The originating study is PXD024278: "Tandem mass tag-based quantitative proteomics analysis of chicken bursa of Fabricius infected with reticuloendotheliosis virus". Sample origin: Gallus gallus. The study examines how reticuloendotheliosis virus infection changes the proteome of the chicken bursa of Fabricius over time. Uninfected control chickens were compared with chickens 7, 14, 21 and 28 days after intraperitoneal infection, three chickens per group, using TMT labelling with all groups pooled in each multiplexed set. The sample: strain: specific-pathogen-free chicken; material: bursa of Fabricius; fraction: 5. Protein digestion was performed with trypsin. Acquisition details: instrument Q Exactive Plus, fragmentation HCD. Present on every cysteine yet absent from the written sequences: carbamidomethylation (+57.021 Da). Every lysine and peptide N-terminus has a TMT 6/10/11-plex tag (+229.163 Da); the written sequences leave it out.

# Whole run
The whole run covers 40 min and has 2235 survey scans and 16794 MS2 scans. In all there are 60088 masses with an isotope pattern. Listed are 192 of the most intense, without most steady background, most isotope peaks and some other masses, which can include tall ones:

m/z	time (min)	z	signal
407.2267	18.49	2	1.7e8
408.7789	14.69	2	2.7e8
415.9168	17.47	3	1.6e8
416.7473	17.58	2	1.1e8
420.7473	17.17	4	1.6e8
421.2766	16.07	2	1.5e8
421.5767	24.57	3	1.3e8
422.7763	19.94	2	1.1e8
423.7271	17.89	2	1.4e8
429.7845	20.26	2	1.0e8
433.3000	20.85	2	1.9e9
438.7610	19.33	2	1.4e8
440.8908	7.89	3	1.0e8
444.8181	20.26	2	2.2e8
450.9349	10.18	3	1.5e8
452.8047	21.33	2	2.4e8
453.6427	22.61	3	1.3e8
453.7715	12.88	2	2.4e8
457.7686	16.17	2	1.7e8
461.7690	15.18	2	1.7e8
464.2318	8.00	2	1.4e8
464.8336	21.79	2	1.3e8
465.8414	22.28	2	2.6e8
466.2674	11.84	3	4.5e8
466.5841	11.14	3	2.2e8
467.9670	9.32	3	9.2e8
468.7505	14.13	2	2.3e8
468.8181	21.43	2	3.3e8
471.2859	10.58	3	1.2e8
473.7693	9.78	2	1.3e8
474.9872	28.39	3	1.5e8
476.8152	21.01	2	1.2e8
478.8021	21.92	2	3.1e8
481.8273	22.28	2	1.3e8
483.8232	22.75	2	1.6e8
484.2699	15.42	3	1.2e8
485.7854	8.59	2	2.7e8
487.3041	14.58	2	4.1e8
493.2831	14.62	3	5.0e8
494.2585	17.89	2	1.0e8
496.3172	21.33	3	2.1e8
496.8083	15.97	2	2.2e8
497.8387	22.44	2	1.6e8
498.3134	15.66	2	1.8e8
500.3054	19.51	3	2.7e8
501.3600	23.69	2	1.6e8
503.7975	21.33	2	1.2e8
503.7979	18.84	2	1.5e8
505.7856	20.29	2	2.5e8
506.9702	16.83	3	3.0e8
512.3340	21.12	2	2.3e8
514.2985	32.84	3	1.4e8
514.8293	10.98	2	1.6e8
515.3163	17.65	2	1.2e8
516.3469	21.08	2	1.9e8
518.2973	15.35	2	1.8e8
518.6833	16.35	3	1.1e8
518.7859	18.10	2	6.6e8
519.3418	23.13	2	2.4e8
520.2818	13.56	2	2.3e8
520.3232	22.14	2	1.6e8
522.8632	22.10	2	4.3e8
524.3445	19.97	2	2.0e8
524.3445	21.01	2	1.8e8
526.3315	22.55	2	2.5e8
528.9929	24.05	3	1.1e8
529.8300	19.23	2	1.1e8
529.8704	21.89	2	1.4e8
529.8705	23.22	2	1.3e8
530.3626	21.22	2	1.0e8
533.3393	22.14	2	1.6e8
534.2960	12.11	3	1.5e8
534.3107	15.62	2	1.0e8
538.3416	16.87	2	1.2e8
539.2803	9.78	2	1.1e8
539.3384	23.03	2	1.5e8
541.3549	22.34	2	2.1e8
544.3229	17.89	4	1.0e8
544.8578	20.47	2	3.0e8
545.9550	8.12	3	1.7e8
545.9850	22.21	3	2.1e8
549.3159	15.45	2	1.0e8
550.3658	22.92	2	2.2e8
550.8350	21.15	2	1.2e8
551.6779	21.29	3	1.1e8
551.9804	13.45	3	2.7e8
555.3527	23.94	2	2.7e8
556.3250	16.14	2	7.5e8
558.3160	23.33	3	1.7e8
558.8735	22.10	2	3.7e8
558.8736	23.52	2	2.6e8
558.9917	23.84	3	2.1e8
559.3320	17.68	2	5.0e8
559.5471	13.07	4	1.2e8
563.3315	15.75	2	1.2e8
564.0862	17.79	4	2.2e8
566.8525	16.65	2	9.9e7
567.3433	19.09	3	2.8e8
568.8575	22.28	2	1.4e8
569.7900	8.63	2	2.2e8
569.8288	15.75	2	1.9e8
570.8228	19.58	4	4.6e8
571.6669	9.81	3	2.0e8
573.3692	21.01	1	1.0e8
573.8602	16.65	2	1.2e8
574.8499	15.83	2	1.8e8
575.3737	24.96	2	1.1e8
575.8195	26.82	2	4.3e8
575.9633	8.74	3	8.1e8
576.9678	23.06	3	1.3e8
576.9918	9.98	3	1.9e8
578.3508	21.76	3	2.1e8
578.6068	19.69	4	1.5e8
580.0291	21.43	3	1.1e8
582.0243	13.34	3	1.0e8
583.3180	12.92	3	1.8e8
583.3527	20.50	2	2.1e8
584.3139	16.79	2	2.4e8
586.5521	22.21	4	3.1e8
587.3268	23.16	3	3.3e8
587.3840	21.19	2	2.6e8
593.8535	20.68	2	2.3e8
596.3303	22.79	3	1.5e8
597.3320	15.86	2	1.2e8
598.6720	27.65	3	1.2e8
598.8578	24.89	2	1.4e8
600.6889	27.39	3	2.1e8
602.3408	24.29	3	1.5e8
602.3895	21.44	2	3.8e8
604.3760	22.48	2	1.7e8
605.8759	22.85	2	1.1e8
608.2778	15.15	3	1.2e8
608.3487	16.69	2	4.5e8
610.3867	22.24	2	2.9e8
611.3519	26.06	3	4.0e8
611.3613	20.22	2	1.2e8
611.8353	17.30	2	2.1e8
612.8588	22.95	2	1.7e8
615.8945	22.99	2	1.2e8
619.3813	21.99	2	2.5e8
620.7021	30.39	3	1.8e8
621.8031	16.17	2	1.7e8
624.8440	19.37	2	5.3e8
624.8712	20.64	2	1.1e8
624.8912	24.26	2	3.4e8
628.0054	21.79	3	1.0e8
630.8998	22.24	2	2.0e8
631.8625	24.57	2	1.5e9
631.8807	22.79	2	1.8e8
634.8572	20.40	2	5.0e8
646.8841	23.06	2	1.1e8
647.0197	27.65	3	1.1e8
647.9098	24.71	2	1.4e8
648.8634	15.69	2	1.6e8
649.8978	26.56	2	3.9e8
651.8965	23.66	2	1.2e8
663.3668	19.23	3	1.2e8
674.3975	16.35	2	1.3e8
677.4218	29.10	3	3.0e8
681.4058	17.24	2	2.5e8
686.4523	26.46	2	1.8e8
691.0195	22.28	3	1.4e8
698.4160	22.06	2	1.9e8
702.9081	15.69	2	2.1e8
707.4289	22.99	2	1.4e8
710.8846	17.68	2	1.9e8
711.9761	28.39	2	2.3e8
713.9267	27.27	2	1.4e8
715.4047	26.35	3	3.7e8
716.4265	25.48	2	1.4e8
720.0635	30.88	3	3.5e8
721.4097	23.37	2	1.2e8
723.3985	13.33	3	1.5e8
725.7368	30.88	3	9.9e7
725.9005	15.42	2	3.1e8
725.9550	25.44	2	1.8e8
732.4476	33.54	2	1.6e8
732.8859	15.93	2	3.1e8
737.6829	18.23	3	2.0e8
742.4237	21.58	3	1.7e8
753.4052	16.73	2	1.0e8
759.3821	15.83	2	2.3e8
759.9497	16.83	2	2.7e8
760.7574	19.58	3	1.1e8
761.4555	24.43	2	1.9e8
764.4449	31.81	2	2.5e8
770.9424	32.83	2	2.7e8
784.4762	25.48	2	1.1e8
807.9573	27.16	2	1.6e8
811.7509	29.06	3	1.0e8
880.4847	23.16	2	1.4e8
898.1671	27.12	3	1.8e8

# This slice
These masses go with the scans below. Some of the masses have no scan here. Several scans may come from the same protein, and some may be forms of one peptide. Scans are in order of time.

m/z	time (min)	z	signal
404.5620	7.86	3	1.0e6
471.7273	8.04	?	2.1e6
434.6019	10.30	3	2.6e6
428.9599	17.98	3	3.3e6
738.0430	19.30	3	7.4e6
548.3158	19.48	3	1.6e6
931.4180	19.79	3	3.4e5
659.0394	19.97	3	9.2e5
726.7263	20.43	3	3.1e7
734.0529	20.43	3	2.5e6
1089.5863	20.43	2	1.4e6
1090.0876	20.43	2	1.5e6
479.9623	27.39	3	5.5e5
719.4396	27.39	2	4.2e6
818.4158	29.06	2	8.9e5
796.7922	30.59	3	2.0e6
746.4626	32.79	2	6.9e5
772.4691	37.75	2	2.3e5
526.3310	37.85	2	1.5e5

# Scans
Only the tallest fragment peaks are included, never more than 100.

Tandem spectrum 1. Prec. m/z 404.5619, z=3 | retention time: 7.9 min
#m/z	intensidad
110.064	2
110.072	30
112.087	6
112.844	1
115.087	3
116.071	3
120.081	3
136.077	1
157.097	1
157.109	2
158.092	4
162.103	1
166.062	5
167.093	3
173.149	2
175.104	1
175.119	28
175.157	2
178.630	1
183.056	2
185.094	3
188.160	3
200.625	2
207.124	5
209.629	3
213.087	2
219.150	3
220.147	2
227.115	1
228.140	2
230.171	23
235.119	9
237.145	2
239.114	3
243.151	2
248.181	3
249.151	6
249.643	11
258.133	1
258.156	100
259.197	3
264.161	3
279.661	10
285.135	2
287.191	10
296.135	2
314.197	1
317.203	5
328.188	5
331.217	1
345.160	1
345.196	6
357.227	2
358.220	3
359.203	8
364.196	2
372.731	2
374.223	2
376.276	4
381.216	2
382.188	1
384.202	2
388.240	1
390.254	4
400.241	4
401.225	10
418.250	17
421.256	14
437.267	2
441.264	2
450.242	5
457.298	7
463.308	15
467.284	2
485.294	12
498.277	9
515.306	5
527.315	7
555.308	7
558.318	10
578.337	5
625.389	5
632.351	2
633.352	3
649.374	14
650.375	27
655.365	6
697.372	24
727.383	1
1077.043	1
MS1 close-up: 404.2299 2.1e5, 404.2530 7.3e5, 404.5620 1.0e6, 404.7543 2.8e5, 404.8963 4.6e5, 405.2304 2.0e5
Peak assignments:
258.156  y4^2
175.119  y1
697.372  b5
230.171  whole tag
418.250  y3
485.294  b3
249.643  y4-NH3^2
287.191  b1
401.225  y3-NH3
498.277  y4-NH3
457.298  a3
249.151  y4-H2O^2
112.087  immonium R-NH3
515.306  y4
400.241  y3-H2O
158.092  y1-NH3
209.629  y3^2
259.197  a1
185.094  internal PS
213.087  internal PD
364.196  y6^2
157.109  y1-H2O
200.625  y3-H2O^2
467.284  b3-H2O
727.383  y6
314.197  y2-NH3
157.097  internal PS-CO
331.217  y2
Best match: GPTPDPSRR (confidence 0.99)

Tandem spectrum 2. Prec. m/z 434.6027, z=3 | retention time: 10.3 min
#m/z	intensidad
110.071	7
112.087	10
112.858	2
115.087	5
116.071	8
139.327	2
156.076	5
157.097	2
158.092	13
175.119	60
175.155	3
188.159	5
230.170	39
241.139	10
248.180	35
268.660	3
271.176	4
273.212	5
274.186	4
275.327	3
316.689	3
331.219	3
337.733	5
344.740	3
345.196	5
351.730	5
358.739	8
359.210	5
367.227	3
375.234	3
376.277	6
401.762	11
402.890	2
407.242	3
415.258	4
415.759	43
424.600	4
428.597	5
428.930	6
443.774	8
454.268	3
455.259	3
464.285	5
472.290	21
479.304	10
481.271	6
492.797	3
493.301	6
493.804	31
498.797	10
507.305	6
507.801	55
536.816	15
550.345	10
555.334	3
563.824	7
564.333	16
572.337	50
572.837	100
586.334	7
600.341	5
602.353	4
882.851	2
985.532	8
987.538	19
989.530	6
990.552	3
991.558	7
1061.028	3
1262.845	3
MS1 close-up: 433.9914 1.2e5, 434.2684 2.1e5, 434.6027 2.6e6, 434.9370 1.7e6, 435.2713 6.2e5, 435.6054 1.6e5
Peak assignments:
175.119  y1
507.801  b5^2
415.759  b3^2
230.170  whole tag
472.290  y4
158.092  y1-NH3
498.797  b5-H2O^2
112.087  immonium R-NH3
358.739  b2^2
586.334  y5
428.930  precursor-NH3^3
428.597  precursor-H2O^3
464.285  b4^2
359.210  b1
271.176  y2-NH3
407.242  b3-NH3^2
331.219  a1
375.234  y3
555.334  b6-H2O^2
455.259  y4-NH3
Best match: EKNPSLR (confidence 0.99)

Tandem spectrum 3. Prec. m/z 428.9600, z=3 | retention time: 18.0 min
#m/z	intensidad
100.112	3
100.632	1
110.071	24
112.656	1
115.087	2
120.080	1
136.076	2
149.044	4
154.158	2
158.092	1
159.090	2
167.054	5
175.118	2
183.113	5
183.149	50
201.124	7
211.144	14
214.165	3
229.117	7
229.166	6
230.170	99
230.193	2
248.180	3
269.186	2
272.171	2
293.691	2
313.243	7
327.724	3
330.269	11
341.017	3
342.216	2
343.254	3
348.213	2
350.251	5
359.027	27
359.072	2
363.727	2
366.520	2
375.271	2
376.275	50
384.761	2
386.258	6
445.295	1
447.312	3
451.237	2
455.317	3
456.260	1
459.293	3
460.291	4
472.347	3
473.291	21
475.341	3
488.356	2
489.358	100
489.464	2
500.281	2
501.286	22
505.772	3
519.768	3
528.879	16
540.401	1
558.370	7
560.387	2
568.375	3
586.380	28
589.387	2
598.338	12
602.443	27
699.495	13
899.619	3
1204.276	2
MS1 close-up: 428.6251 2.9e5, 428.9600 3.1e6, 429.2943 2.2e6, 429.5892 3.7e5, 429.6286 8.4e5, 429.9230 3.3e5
Peak assignments:
489.358  y2
230.170  whole tag
376.275  y1
586.380  b4
602.443  y3
473.291  b3
699.495  y4
350.251  y4^2
445.295  a3
Best match: ATALPLLK (confidence 0.99)

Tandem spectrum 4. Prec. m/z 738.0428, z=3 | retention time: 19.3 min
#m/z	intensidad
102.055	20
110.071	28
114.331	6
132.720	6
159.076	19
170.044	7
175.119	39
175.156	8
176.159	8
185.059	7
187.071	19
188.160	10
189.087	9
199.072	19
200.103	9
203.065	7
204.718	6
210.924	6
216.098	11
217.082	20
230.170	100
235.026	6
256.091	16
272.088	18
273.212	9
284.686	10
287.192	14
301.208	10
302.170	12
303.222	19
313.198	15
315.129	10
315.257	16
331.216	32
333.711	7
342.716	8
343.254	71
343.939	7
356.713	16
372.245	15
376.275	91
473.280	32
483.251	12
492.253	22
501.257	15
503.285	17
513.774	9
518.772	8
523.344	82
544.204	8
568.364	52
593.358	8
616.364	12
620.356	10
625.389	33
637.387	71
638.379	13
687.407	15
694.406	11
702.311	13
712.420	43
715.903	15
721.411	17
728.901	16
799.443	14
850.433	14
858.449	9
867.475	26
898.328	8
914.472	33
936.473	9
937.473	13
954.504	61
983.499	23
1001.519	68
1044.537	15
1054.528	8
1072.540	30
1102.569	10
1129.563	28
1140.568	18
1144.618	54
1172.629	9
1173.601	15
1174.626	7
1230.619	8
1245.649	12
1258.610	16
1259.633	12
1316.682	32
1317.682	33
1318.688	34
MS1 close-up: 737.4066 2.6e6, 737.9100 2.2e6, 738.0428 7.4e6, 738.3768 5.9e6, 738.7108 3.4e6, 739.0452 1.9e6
Peak assignments:
230.170  whole tag
376.275  y1
523.344  y2
637.387  y3
343.254  b1
1001.519  b8
954.504  y6
568.364  b3
712.420  b5
625.389  b4
914.472  b7
1072.540  b9
1129.563  b10
867.475  y5
983.499  b8-H2O
102.055  immonium E
217.082  internal ES
199.072  internal ES-H2O
187.071  internal GE
159.076  internal SA
1140.568  y8
721.411  y4-NH3
1258.610  b11
315.257  a1
799.443  b6
937.473  y6-NH3
216.098  internal TN
694.406  b5-H2O
620.356  y3-NH3
189.087  internal ES-CO
1230.619  a11
1054.528  b9-H2O
203.065  internal SD
Best match: LPQGSSDSAGESETNFK (confidence 0.99)

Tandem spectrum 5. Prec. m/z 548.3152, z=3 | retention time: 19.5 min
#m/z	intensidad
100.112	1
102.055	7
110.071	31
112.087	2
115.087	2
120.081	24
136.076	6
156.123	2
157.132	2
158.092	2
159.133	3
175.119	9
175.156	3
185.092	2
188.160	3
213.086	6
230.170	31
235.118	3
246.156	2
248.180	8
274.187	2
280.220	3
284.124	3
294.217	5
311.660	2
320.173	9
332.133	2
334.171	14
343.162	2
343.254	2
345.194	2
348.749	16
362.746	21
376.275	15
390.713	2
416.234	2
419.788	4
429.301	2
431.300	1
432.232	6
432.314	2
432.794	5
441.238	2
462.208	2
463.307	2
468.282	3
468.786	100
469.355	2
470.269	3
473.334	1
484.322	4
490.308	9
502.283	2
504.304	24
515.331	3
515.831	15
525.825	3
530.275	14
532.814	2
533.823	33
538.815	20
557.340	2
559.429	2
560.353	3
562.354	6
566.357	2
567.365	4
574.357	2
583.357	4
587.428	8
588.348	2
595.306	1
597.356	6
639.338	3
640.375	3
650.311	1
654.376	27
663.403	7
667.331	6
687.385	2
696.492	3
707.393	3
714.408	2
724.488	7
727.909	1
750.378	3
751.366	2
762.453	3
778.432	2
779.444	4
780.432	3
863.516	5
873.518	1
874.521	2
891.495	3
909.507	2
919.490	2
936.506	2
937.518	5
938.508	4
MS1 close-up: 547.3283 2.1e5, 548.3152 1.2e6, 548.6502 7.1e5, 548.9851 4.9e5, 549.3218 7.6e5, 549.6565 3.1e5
Peak assignments:
230.170  whole tag
110.071  immonium H
376.275  y1
530.275  b3
334.171  b4^2
102.055  immonium E
663.403  y3
667.331  b4
432.232  b6-H2O^2
562.354  y2
863.516  y5
639.338  a4
441.238  b6^2
502.283  a3
390.713  b5^2
416.234  b2
557.340  y7^2
650.311  b4-NH3
Best match: GENHLTVTWK (confidence 0.99)

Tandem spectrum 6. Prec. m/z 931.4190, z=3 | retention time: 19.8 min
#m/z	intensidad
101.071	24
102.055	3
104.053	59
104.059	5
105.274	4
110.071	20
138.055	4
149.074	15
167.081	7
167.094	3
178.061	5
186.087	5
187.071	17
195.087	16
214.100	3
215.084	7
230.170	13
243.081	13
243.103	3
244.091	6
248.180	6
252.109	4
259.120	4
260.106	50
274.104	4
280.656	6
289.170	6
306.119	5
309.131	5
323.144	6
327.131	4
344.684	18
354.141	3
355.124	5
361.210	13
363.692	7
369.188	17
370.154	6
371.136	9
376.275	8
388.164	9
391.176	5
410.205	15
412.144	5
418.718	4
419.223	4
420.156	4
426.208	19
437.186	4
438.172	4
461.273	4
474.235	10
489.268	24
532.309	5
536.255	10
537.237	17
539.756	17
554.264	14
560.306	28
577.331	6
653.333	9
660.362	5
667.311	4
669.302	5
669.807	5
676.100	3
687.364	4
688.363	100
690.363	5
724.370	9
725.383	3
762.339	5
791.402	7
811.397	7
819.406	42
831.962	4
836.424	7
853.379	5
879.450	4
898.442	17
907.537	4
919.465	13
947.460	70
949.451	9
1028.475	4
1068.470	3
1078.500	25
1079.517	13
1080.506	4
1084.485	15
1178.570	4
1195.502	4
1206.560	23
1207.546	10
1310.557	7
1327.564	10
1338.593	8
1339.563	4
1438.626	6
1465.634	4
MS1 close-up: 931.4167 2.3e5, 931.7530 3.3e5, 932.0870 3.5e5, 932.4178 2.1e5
Peak assignments:
688.363  b4
947.460  b6
104.053  immonium M
260.106  internal QM
819.406  b5
560.306  b3
1078.500  b7
489.268  b2
101.071  immonium Q
1206.560  b8
110.071  immonium H
426.208  y4
187.071  internal GE
369.188  y3
537.237  y5-NH3
898.442  y9
195.087  internal GH
1084.485  y11
554.264  y5
919.465  a6
230.170  whole tag
361.210  b1
388.164  internal QMQ
653.333  y6
724.370  y7
811.397  y8
1310.557  y14-NH3
244.091  internal GGE
323.144  internal QGH
1438.626  y15-NH3
309.131  internal GHN
186.087  internal QG
532.309  a3
1178.570  a8
437.186  internal QGHN
252.109  internal HN
461.273  a2
274.104  internal GES
167.094  internal GH-CO
102.055  immonium E
Best match: MQAQMQMQMQGGEGESSAVQGHNV (confidence 0.99)

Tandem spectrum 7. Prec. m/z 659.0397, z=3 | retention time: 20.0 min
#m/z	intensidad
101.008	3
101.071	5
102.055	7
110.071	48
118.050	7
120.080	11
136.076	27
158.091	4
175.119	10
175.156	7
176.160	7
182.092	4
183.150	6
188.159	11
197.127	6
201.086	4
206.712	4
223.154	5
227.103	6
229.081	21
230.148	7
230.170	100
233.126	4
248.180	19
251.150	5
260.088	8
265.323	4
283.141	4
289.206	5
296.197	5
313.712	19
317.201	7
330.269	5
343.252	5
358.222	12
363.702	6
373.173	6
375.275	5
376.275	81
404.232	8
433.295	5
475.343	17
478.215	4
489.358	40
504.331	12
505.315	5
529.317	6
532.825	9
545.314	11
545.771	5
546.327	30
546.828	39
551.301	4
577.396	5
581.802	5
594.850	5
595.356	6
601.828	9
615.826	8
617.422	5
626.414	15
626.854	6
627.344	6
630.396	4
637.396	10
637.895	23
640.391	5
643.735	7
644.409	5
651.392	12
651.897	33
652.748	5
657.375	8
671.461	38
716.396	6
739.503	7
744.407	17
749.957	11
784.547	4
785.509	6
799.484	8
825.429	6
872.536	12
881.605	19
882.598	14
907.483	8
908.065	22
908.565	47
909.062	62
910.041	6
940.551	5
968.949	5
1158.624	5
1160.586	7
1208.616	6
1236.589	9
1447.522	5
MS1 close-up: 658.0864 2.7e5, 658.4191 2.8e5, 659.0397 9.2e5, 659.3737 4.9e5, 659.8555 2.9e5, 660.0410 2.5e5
Peak assignments:
230.170  whole tag
376.275  y1
110.071  immonium H
489.358  y2
136.076  immonium Y
313.712  y3^2
744.407  b5
626.414  y3
657.375  b4
739.503  y4
102.055  immonium E
529.317  b3
101.071  immonium Q
Best match: GIEQSYNSGALHIK (confidence 0.95)

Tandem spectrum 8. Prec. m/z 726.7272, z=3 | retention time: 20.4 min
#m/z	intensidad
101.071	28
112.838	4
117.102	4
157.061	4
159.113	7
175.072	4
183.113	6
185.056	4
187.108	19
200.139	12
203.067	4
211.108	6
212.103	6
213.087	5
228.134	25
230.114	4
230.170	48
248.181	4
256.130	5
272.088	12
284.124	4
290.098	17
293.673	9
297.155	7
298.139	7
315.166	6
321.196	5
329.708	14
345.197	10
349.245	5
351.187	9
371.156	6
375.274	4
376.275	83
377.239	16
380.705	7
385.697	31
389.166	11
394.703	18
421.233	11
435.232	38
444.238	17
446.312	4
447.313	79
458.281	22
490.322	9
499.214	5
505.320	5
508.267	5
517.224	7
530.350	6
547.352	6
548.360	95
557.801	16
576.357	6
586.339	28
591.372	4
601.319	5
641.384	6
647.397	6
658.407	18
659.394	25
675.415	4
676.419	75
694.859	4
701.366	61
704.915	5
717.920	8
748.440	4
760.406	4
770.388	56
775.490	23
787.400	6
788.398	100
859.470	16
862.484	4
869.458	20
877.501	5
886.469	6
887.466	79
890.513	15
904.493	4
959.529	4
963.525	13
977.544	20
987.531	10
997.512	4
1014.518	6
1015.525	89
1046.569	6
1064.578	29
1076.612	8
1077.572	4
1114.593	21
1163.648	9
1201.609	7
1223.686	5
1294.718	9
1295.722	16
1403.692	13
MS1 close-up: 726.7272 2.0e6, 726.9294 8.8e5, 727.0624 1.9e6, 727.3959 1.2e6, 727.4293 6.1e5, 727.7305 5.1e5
Peak assignments:
788.398  b5
548.360  y3
1015.525  b7
376.275  y1
447.313  y2
887.466  b6
676.419  y4
701.366  b4
770.388  b5-H2O
230.170  whole tag
1064.578  y8
101.071  immonium Q
586.339  b3
659.394  y4-NH3
228.134  internal VQ
775.490  y5
458.281  b2
1114.593  b8
869.458  b6-H2O
977.544  y7
187.108  internal SV
658.407  y4-H2O
290.098  internal SSD
859.470  a6
890.513  y6
329.708  y4-H2O^2
1403.692  b11
272.088  internal SSD-H2O
200.139  internal VQ-CO
389.166  internal VSSD
345.197  b1
987.531  a7
1163.648  y9
297.155  internal SVQ-H2O
159.113  internal SV-CO
530.350  y3-H2O
315.166  internal SVQ
1046.569  y8-H2O
212.103  internal QT-H2O
185.056  internal DS-H2O
175.072  internal SS
203.067  internal DS
157.061  internal SS-H2O
997.512  b7-H2O
959.529  y7-H2O
230.114  internal QT
760.406  a5
Best match: DIQDSVQVSSDVQTAK (confidence 0.99)

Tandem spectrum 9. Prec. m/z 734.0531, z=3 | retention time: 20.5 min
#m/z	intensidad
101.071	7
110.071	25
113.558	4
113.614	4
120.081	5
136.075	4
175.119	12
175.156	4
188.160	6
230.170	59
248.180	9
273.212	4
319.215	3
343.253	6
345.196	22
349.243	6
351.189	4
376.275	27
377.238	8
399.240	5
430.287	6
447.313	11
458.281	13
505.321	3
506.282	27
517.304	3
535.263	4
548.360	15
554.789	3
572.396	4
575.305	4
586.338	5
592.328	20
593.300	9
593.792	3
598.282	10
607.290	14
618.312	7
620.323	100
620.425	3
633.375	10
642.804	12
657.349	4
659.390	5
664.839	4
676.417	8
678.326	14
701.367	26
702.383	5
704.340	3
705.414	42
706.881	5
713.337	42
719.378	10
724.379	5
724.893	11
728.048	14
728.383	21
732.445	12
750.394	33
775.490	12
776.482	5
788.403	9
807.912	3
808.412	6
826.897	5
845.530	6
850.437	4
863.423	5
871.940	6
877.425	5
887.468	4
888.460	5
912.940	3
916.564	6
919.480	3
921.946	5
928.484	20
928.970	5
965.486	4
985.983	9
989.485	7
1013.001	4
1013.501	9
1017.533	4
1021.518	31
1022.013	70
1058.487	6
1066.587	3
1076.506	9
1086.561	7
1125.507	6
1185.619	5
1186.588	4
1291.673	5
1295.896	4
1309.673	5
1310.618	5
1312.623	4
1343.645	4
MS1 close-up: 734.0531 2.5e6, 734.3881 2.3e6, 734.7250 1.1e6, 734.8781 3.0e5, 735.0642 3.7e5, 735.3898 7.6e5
Against scan 8, this peptide measures about 21.98 Da heavier. The peaks in common include scan 8's b4, b5, b6, y1, y2, y3, y4 and y5. Moved by the same mass: that scan's y8 to 1086.561, y9 to 1185.619.
Peak assignments:
230.170  whole tag
750.394  y12^2
376.275  y1
701.367  b4
345.196  b1
728.383  precursor-NH3^3
928.484  y15^2
548.360  y3
728.048  precursor-H2O^3
458.281  b2
775.490  y5
447.313  y2
788.403  b5
676.417  y4
1086.561  y8
101.071  immonium Q
871.940  y14^2
430.287  a2
808.412  y13^2 iso1
586.338  b3
863.423  y14-NH3^2
659.390  y4-NH3
706.881  y11^2
1185.619  y9
657.349  y10^2
887.468  b6
807.912  y13^2
919.480  y15-H2O^2
Best match: DIQDSVQVSSDVQTAK with a sodium ion in place of a proton (+21.982 Da); the site is not settled (confidence 0.90)

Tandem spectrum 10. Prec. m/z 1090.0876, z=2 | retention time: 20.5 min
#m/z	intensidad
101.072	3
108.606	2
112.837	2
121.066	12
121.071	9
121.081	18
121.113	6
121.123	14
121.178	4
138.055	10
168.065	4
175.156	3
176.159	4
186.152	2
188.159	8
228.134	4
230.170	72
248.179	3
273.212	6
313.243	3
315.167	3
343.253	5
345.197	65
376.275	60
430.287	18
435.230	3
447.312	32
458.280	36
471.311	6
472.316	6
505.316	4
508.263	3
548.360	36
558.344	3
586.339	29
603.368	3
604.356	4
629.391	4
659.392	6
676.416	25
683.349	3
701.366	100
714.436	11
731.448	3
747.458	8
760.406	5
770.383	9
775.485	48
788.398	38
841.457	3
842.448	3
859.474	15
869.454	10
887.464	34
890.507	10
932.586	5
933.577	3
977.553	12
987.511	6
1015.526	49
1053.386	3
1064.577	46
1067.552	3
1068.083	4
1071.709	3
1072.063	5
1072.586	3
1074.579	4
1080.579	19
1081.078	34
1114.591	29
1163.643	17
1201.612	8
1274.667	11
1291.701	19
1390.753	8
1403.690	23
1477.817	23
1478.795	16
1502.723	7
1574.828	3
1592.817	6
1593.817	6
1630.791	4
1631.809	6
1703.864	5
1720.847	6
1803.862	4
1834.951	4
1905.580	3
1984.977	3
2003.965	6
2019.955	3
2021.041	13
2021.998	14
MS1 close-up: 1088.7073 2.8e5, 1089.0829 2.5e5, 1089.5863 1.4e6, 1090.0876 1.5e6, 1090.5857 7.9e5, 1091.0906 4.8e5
Peak assignments:
701.366  b4
230.170  whole tag
345.197  b1
376.275  y1
1015.526  b7
775.485  y5
1064.577  y8
788.398  b5
548.360  y3
458.280  b2
1081.078  precursor-NH3^2
887.464  b6
447.312  y2
586.339  b3
1114.591  b8
676.416  y4
1403.690  b11
1291.701  y10
1080.579  precursor-H2O^2
430.287  a2
1163.643  y9
859.474  a6
977.553  y7
1274.667  y10-NH3
869.454  b6-H2O
890.507  y6
770.383  b5-H2O
1593.817  y13 iso1
659.392  y4-NH3
1592.817  y13
1703.864  y14-NH3
760.406  a5
228.134  internal VQ
558.344  a3
315.167  internal SVQ
1574.828  y13-H2O
683.349  b4-H2O
101.072  immonium Q
Best match: DIQDSVQVSSDVQTAK at M+1 (confidence 0.99)

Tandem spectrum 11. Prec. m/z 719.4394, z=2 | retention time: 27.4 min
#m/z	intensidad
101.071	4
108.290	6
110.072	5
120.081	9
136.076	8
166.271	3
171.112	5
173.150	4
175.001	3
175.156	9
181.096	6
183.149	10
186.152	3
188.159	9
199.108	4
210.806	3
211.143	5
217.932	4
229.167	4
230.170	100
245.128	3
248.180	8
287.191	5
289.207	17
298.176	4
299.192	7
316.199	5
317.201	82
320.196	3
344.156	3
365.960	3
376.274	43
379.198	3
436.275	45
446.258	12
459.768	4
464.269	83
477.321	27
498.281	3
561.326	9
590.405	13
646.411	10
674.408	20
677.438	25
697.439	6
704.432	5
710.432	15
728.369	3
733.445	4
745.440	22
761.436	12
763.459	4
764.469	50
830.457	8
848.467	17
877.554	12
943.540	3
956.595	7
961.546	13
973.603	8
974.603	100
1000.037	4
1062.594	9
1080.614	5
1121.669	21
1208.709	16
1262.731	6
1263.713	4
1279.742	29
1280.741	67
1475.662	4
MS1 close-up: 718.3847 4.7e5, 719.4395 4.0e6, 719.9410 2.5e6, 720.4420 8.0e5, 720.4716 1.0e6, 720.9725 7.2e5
Peak assignments:
974.603  y7
230.170  whole tag
464.269  b2
317.201  b1
764.469  y5
436.275  a2
376.274  y1
477.321  y2
677.438  y4
1121.669  y8
674.408  b4
848.467  b6
289.207  a1
710.432  precursor-H2O^2
961.546  b7
590.405  y3
446.258  b2-H2O
877.554  y6
761.436  b5
646.411  a4
183.149  internal PI-CO
1062.594  b8
120.081  immonium F
561.326  b3
830.457  b6-H2O
956.595  y7-H2O
211.143  internal PI
298.176  internal PIS
733.445  a5
943.540  b7-H2O
245.128  internal FP
Best match: SFPISSLTK (confidence 0.99)

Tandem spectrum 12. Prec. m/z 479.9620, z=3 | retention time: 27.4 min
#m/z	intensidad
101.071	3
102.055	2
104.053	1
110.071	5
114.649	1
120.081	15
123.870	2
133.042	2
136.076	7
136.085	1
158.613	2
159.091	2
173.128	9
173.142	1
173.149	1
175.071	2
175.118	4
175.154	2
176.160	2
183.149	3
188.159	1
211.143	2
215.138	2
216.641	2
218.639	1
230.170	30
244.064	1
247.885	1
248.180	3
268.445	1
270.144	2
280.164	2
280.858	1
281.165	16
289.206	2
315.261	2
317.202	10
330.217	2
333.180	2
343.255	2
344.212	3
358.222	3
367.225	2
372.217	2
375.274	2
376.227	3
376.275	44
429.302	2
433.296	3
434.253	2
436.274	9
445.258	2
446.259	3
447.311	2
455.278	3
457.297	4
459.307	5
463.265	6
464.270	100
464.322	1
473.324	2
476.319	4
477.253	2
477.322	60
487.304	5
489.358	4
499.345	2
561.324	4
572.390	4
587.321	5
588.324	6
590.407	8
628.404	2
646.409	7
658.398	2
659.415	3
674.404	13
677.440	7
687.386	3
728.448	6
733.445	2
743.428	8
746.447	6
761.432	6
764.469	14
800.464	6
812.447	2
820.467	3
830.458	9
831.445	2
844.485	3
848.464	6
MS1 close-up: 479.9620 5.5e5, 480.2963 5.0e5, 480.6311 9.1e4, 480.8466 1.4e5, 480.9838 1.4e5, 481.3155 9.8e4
Same neutral mass as scan 11, in a different charge state and at about the same time. Shared peaks include scan 11's b4, b5, b6, y1, y2, y3, y4 and y5.
Peak assignments:
464.270  b2
477.322  y2
376.275  y1
230.170  whole tag
120.081  immonium F
764.469  y5
674.404  b4
317.202  b1
830.458  b6-H2O
436.274  a2
743.428  b5-H2O
590.407  y3
677.440  y4
646.409  a4
848.464  b6
761.432  b5
459.307  y2-H2O
561.324  b3
572.390  y3-H2O
446.259  b2-H2O
183.149  internal PI-CO
330.217  y4-H2O^2
175.071  internal SS
733.445  a5
289.206  a1
211.143  internal PI
215.138  internal LT
Best match: SFPISSLTK (confidence 0.99)

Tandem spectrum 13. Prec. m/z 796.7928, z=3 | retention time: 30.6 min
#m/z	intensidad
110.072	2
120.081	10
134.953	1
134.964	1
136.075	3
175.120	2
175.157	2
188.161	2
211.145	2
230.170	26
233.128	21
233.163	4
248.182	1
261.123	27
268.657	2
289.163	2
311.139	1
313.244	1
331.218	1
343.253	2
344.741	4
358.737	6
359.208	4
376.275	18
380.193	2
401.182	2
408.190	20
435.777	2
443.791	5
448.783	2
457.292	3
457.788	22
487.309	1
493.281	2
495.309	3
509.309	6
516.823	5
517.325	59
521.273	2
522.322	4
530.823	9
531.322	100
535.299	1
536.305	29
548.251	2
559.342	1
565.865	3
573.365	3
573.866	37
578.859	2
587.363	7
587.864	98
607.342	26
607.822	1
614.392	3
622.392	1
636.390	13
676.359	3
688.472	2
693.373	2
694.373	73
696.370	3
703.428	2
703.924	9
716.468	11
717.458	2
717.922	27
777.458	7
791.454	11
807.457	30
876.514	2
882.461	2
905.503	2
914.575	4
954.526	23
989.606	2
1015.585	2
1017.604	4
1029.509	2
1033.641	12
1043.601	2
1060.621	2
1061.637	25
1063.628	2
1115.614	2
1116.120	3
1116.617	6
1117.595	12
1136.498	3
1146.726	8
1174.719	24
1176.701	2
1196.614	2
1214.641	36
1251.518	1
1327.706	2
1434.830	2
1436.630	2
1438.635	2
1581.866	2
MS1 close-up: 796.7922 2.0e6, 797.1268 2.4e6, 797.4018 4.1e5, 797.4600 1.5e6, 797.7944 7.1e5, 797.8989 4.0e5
Peak assignments:
531.322  b5^2
587.864  b6^2
694.373  y4
1214.641  y8
807.457  y5
536.305  y2
717.922  b8^2
261.123  internal PY
230.170  whole tag
607.342  y3
1061.637  b5
1174.719  b6
954.526  y6
457.788  b4^2
233.128  internal PY-CO
408.190  internal PYF
376.275  y1
636.390  b7^2
1117.595  y7
1033.641  a5
716.468  b2
791.454  b9^2
120.081  immonium F
1146.726  a6
358.737  b2^2
522.322  b5-H2O^2
359.208  b1
914.575  b4
136.075  immonium Y
676.359  y4-H2O
1434.830  b8
521.273  internal FIPY
688.472  a2
268.657  y2^2
448.783  b4-H2O^2
703.428  internal KPTF
578.859  b6-H2O^2
1015.585  y13^2
211.145  internal IP
331.218  a1
311.139  internal YF
607.822  y8^2
Best match: EKPTFIPYFISACK (confidence 0.99)

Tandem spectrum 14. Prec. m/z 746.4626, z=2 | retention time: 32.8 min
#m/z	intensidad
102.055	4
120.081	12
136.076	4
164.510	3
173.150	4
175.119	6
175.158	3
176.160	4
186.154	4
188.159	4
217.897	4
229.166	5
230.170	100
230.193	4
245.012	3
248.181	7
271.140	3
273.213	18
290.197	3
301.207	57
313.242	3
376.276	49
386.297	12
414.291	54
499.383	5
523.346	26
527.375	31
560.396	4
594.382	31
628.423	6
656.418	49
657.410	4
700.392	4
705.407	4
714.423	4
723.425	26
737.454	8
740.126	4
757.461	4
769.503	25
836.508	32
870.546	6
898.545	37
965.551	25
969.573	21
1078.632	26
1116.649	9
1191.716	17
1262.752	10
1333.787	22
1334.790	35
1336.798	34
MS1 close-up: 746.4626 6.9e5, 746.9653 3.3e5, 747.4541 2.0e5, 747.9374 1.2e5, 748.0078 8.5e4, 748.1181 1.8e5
Peak assignments:
230.170  whole tag
301.207  b1
414.291  b2
656.418  b4
376.276  y1
898.545  b6
836.508  y5
594.382  y3
527.375  b3
1078.632  y7
523.346  y2
723.425  y4
769.503  b5
965.551  y6
969.573  b7
273.213  a1
1191.716  y8
386.297  a2
120.081  immonium F
1116.649  b8
737.454  precursor-H2O^2
628.423  a4
870.546  a6
499.383  a3
705.407  y4-H2O
102.055  immonium E
Best match: ALLELEAFK (confidence 0.99)

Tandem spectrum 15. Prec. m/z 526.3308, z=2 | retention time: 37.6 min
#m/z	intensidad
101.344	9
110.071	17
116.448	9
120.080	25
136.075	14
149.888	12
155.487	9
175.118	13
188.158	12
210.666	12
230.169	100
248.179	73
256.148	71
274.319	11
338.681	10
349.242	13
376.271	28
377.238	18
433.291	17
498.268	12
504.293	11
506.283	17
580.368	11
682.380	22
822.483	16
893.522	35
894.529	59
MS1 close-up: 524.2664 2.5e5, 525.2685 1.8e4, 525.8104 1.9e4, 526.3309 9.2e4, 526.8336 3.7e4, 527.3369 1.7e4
Peak assignments: -
Best match: not identified

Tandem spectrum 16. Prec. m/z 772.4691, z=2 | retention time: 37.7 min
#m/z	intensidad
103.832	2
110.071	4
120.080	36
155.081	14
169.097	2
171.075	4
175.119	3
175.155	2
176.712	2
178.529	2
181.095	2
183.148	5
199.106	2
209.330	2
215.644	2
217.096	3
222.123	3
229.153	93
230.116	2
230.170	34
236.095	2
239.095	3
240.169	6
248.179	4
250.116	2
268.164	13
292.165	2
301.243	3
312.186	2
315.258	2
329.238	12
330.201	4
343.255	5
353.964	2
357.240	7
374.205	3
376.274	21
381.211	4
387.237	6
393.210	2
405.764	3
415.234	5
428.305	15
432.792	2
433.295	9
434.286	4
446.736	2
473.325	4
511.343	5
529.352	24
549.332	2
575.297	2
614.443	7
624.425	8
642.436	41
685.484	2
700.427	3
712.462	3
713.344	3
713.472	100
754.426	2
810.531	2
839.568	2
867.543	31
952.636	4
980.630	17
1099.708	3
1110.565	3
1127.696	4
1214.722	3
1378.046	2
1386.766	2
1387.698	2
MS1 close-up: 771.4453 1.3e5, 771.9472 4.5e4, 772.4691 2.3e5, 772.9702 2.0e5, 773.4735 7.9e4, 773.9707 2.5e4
Peak assignments: -
Best match: unknown

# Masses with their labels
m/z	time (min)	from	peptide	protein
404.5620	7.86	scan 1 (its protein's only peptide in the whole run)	GPTPDPSRR	SCYL1 (rests on one peptide)
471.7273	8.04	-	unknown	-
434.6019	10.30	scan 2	EKNPSLR	SBF1
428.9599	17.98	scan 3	ATALPLLK	RCL1
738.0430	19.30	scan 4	LPQGSSDSAGESETNFK	TDP1
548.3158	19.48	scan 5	GENHLTVTWK	SUPT6H
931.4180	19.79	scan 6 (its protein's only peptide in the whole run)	MQAQMQMQMQGGEGESSAVQGHNV	SEPTIN2 (rests on one peptide)
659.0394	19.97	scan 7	GIEQSYNSGALHIK	TDP1
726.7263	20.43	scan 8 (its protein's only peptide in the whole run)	DIQDSVQVSSDVQTAK	CAPZA1 (rests on one peptide)
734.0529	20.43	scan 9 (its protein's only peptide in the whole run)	DIQDSVQVSSDVQTAK + a sodium ion in place of a proton (+21.982 Da) (site open)	CAPZA1 (rests on one peptide)
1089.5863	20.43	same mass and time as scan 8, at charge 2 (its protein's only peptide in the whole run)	DIQDSVQVSSDVQTAK	CAPZA1 (rests on one peptide)
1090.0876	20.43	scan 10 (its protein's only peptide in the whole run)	DIQDSVQVSSDVQTAK at M+1	CAPZA1 (rests on one peptide)
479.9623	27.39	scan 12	SFPISSLTK	SBF1
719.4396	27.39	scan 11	SFPISSLTK	SBF1
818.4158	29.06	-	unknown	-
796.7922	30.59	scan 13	EKPTFIPYFISACK	SUPT6H
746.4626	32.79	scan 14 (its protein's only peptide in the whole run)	ALLELEAFK	GSTZ1 (rests on one peptide)
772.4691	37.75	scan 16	unknown	-
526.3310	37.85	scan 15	unknown	-

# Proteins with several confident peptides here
- Scans 2, 11 and 12: 2 peptides of SET binding factor 1 (SBF1, A0A8V0XVD2). These scans cover residues 966-974 and 1053-1059 of its 1937 residues.
- Scans 4 and 7: 2 peptides of Tyrosyl-DNA phosphodiesterase 1 (TDP1, A0A8V0YVD4). These scans cover residues 168-181 and 300-316 of its 606 residues.
- Scans 5 and 13: 2 peptides of Transcription elongation factor SPT6 (SUPT6H, A0A8V1AIS5). These scans cover residues 1375-1384 and 1465-1478 of its 1738 residues.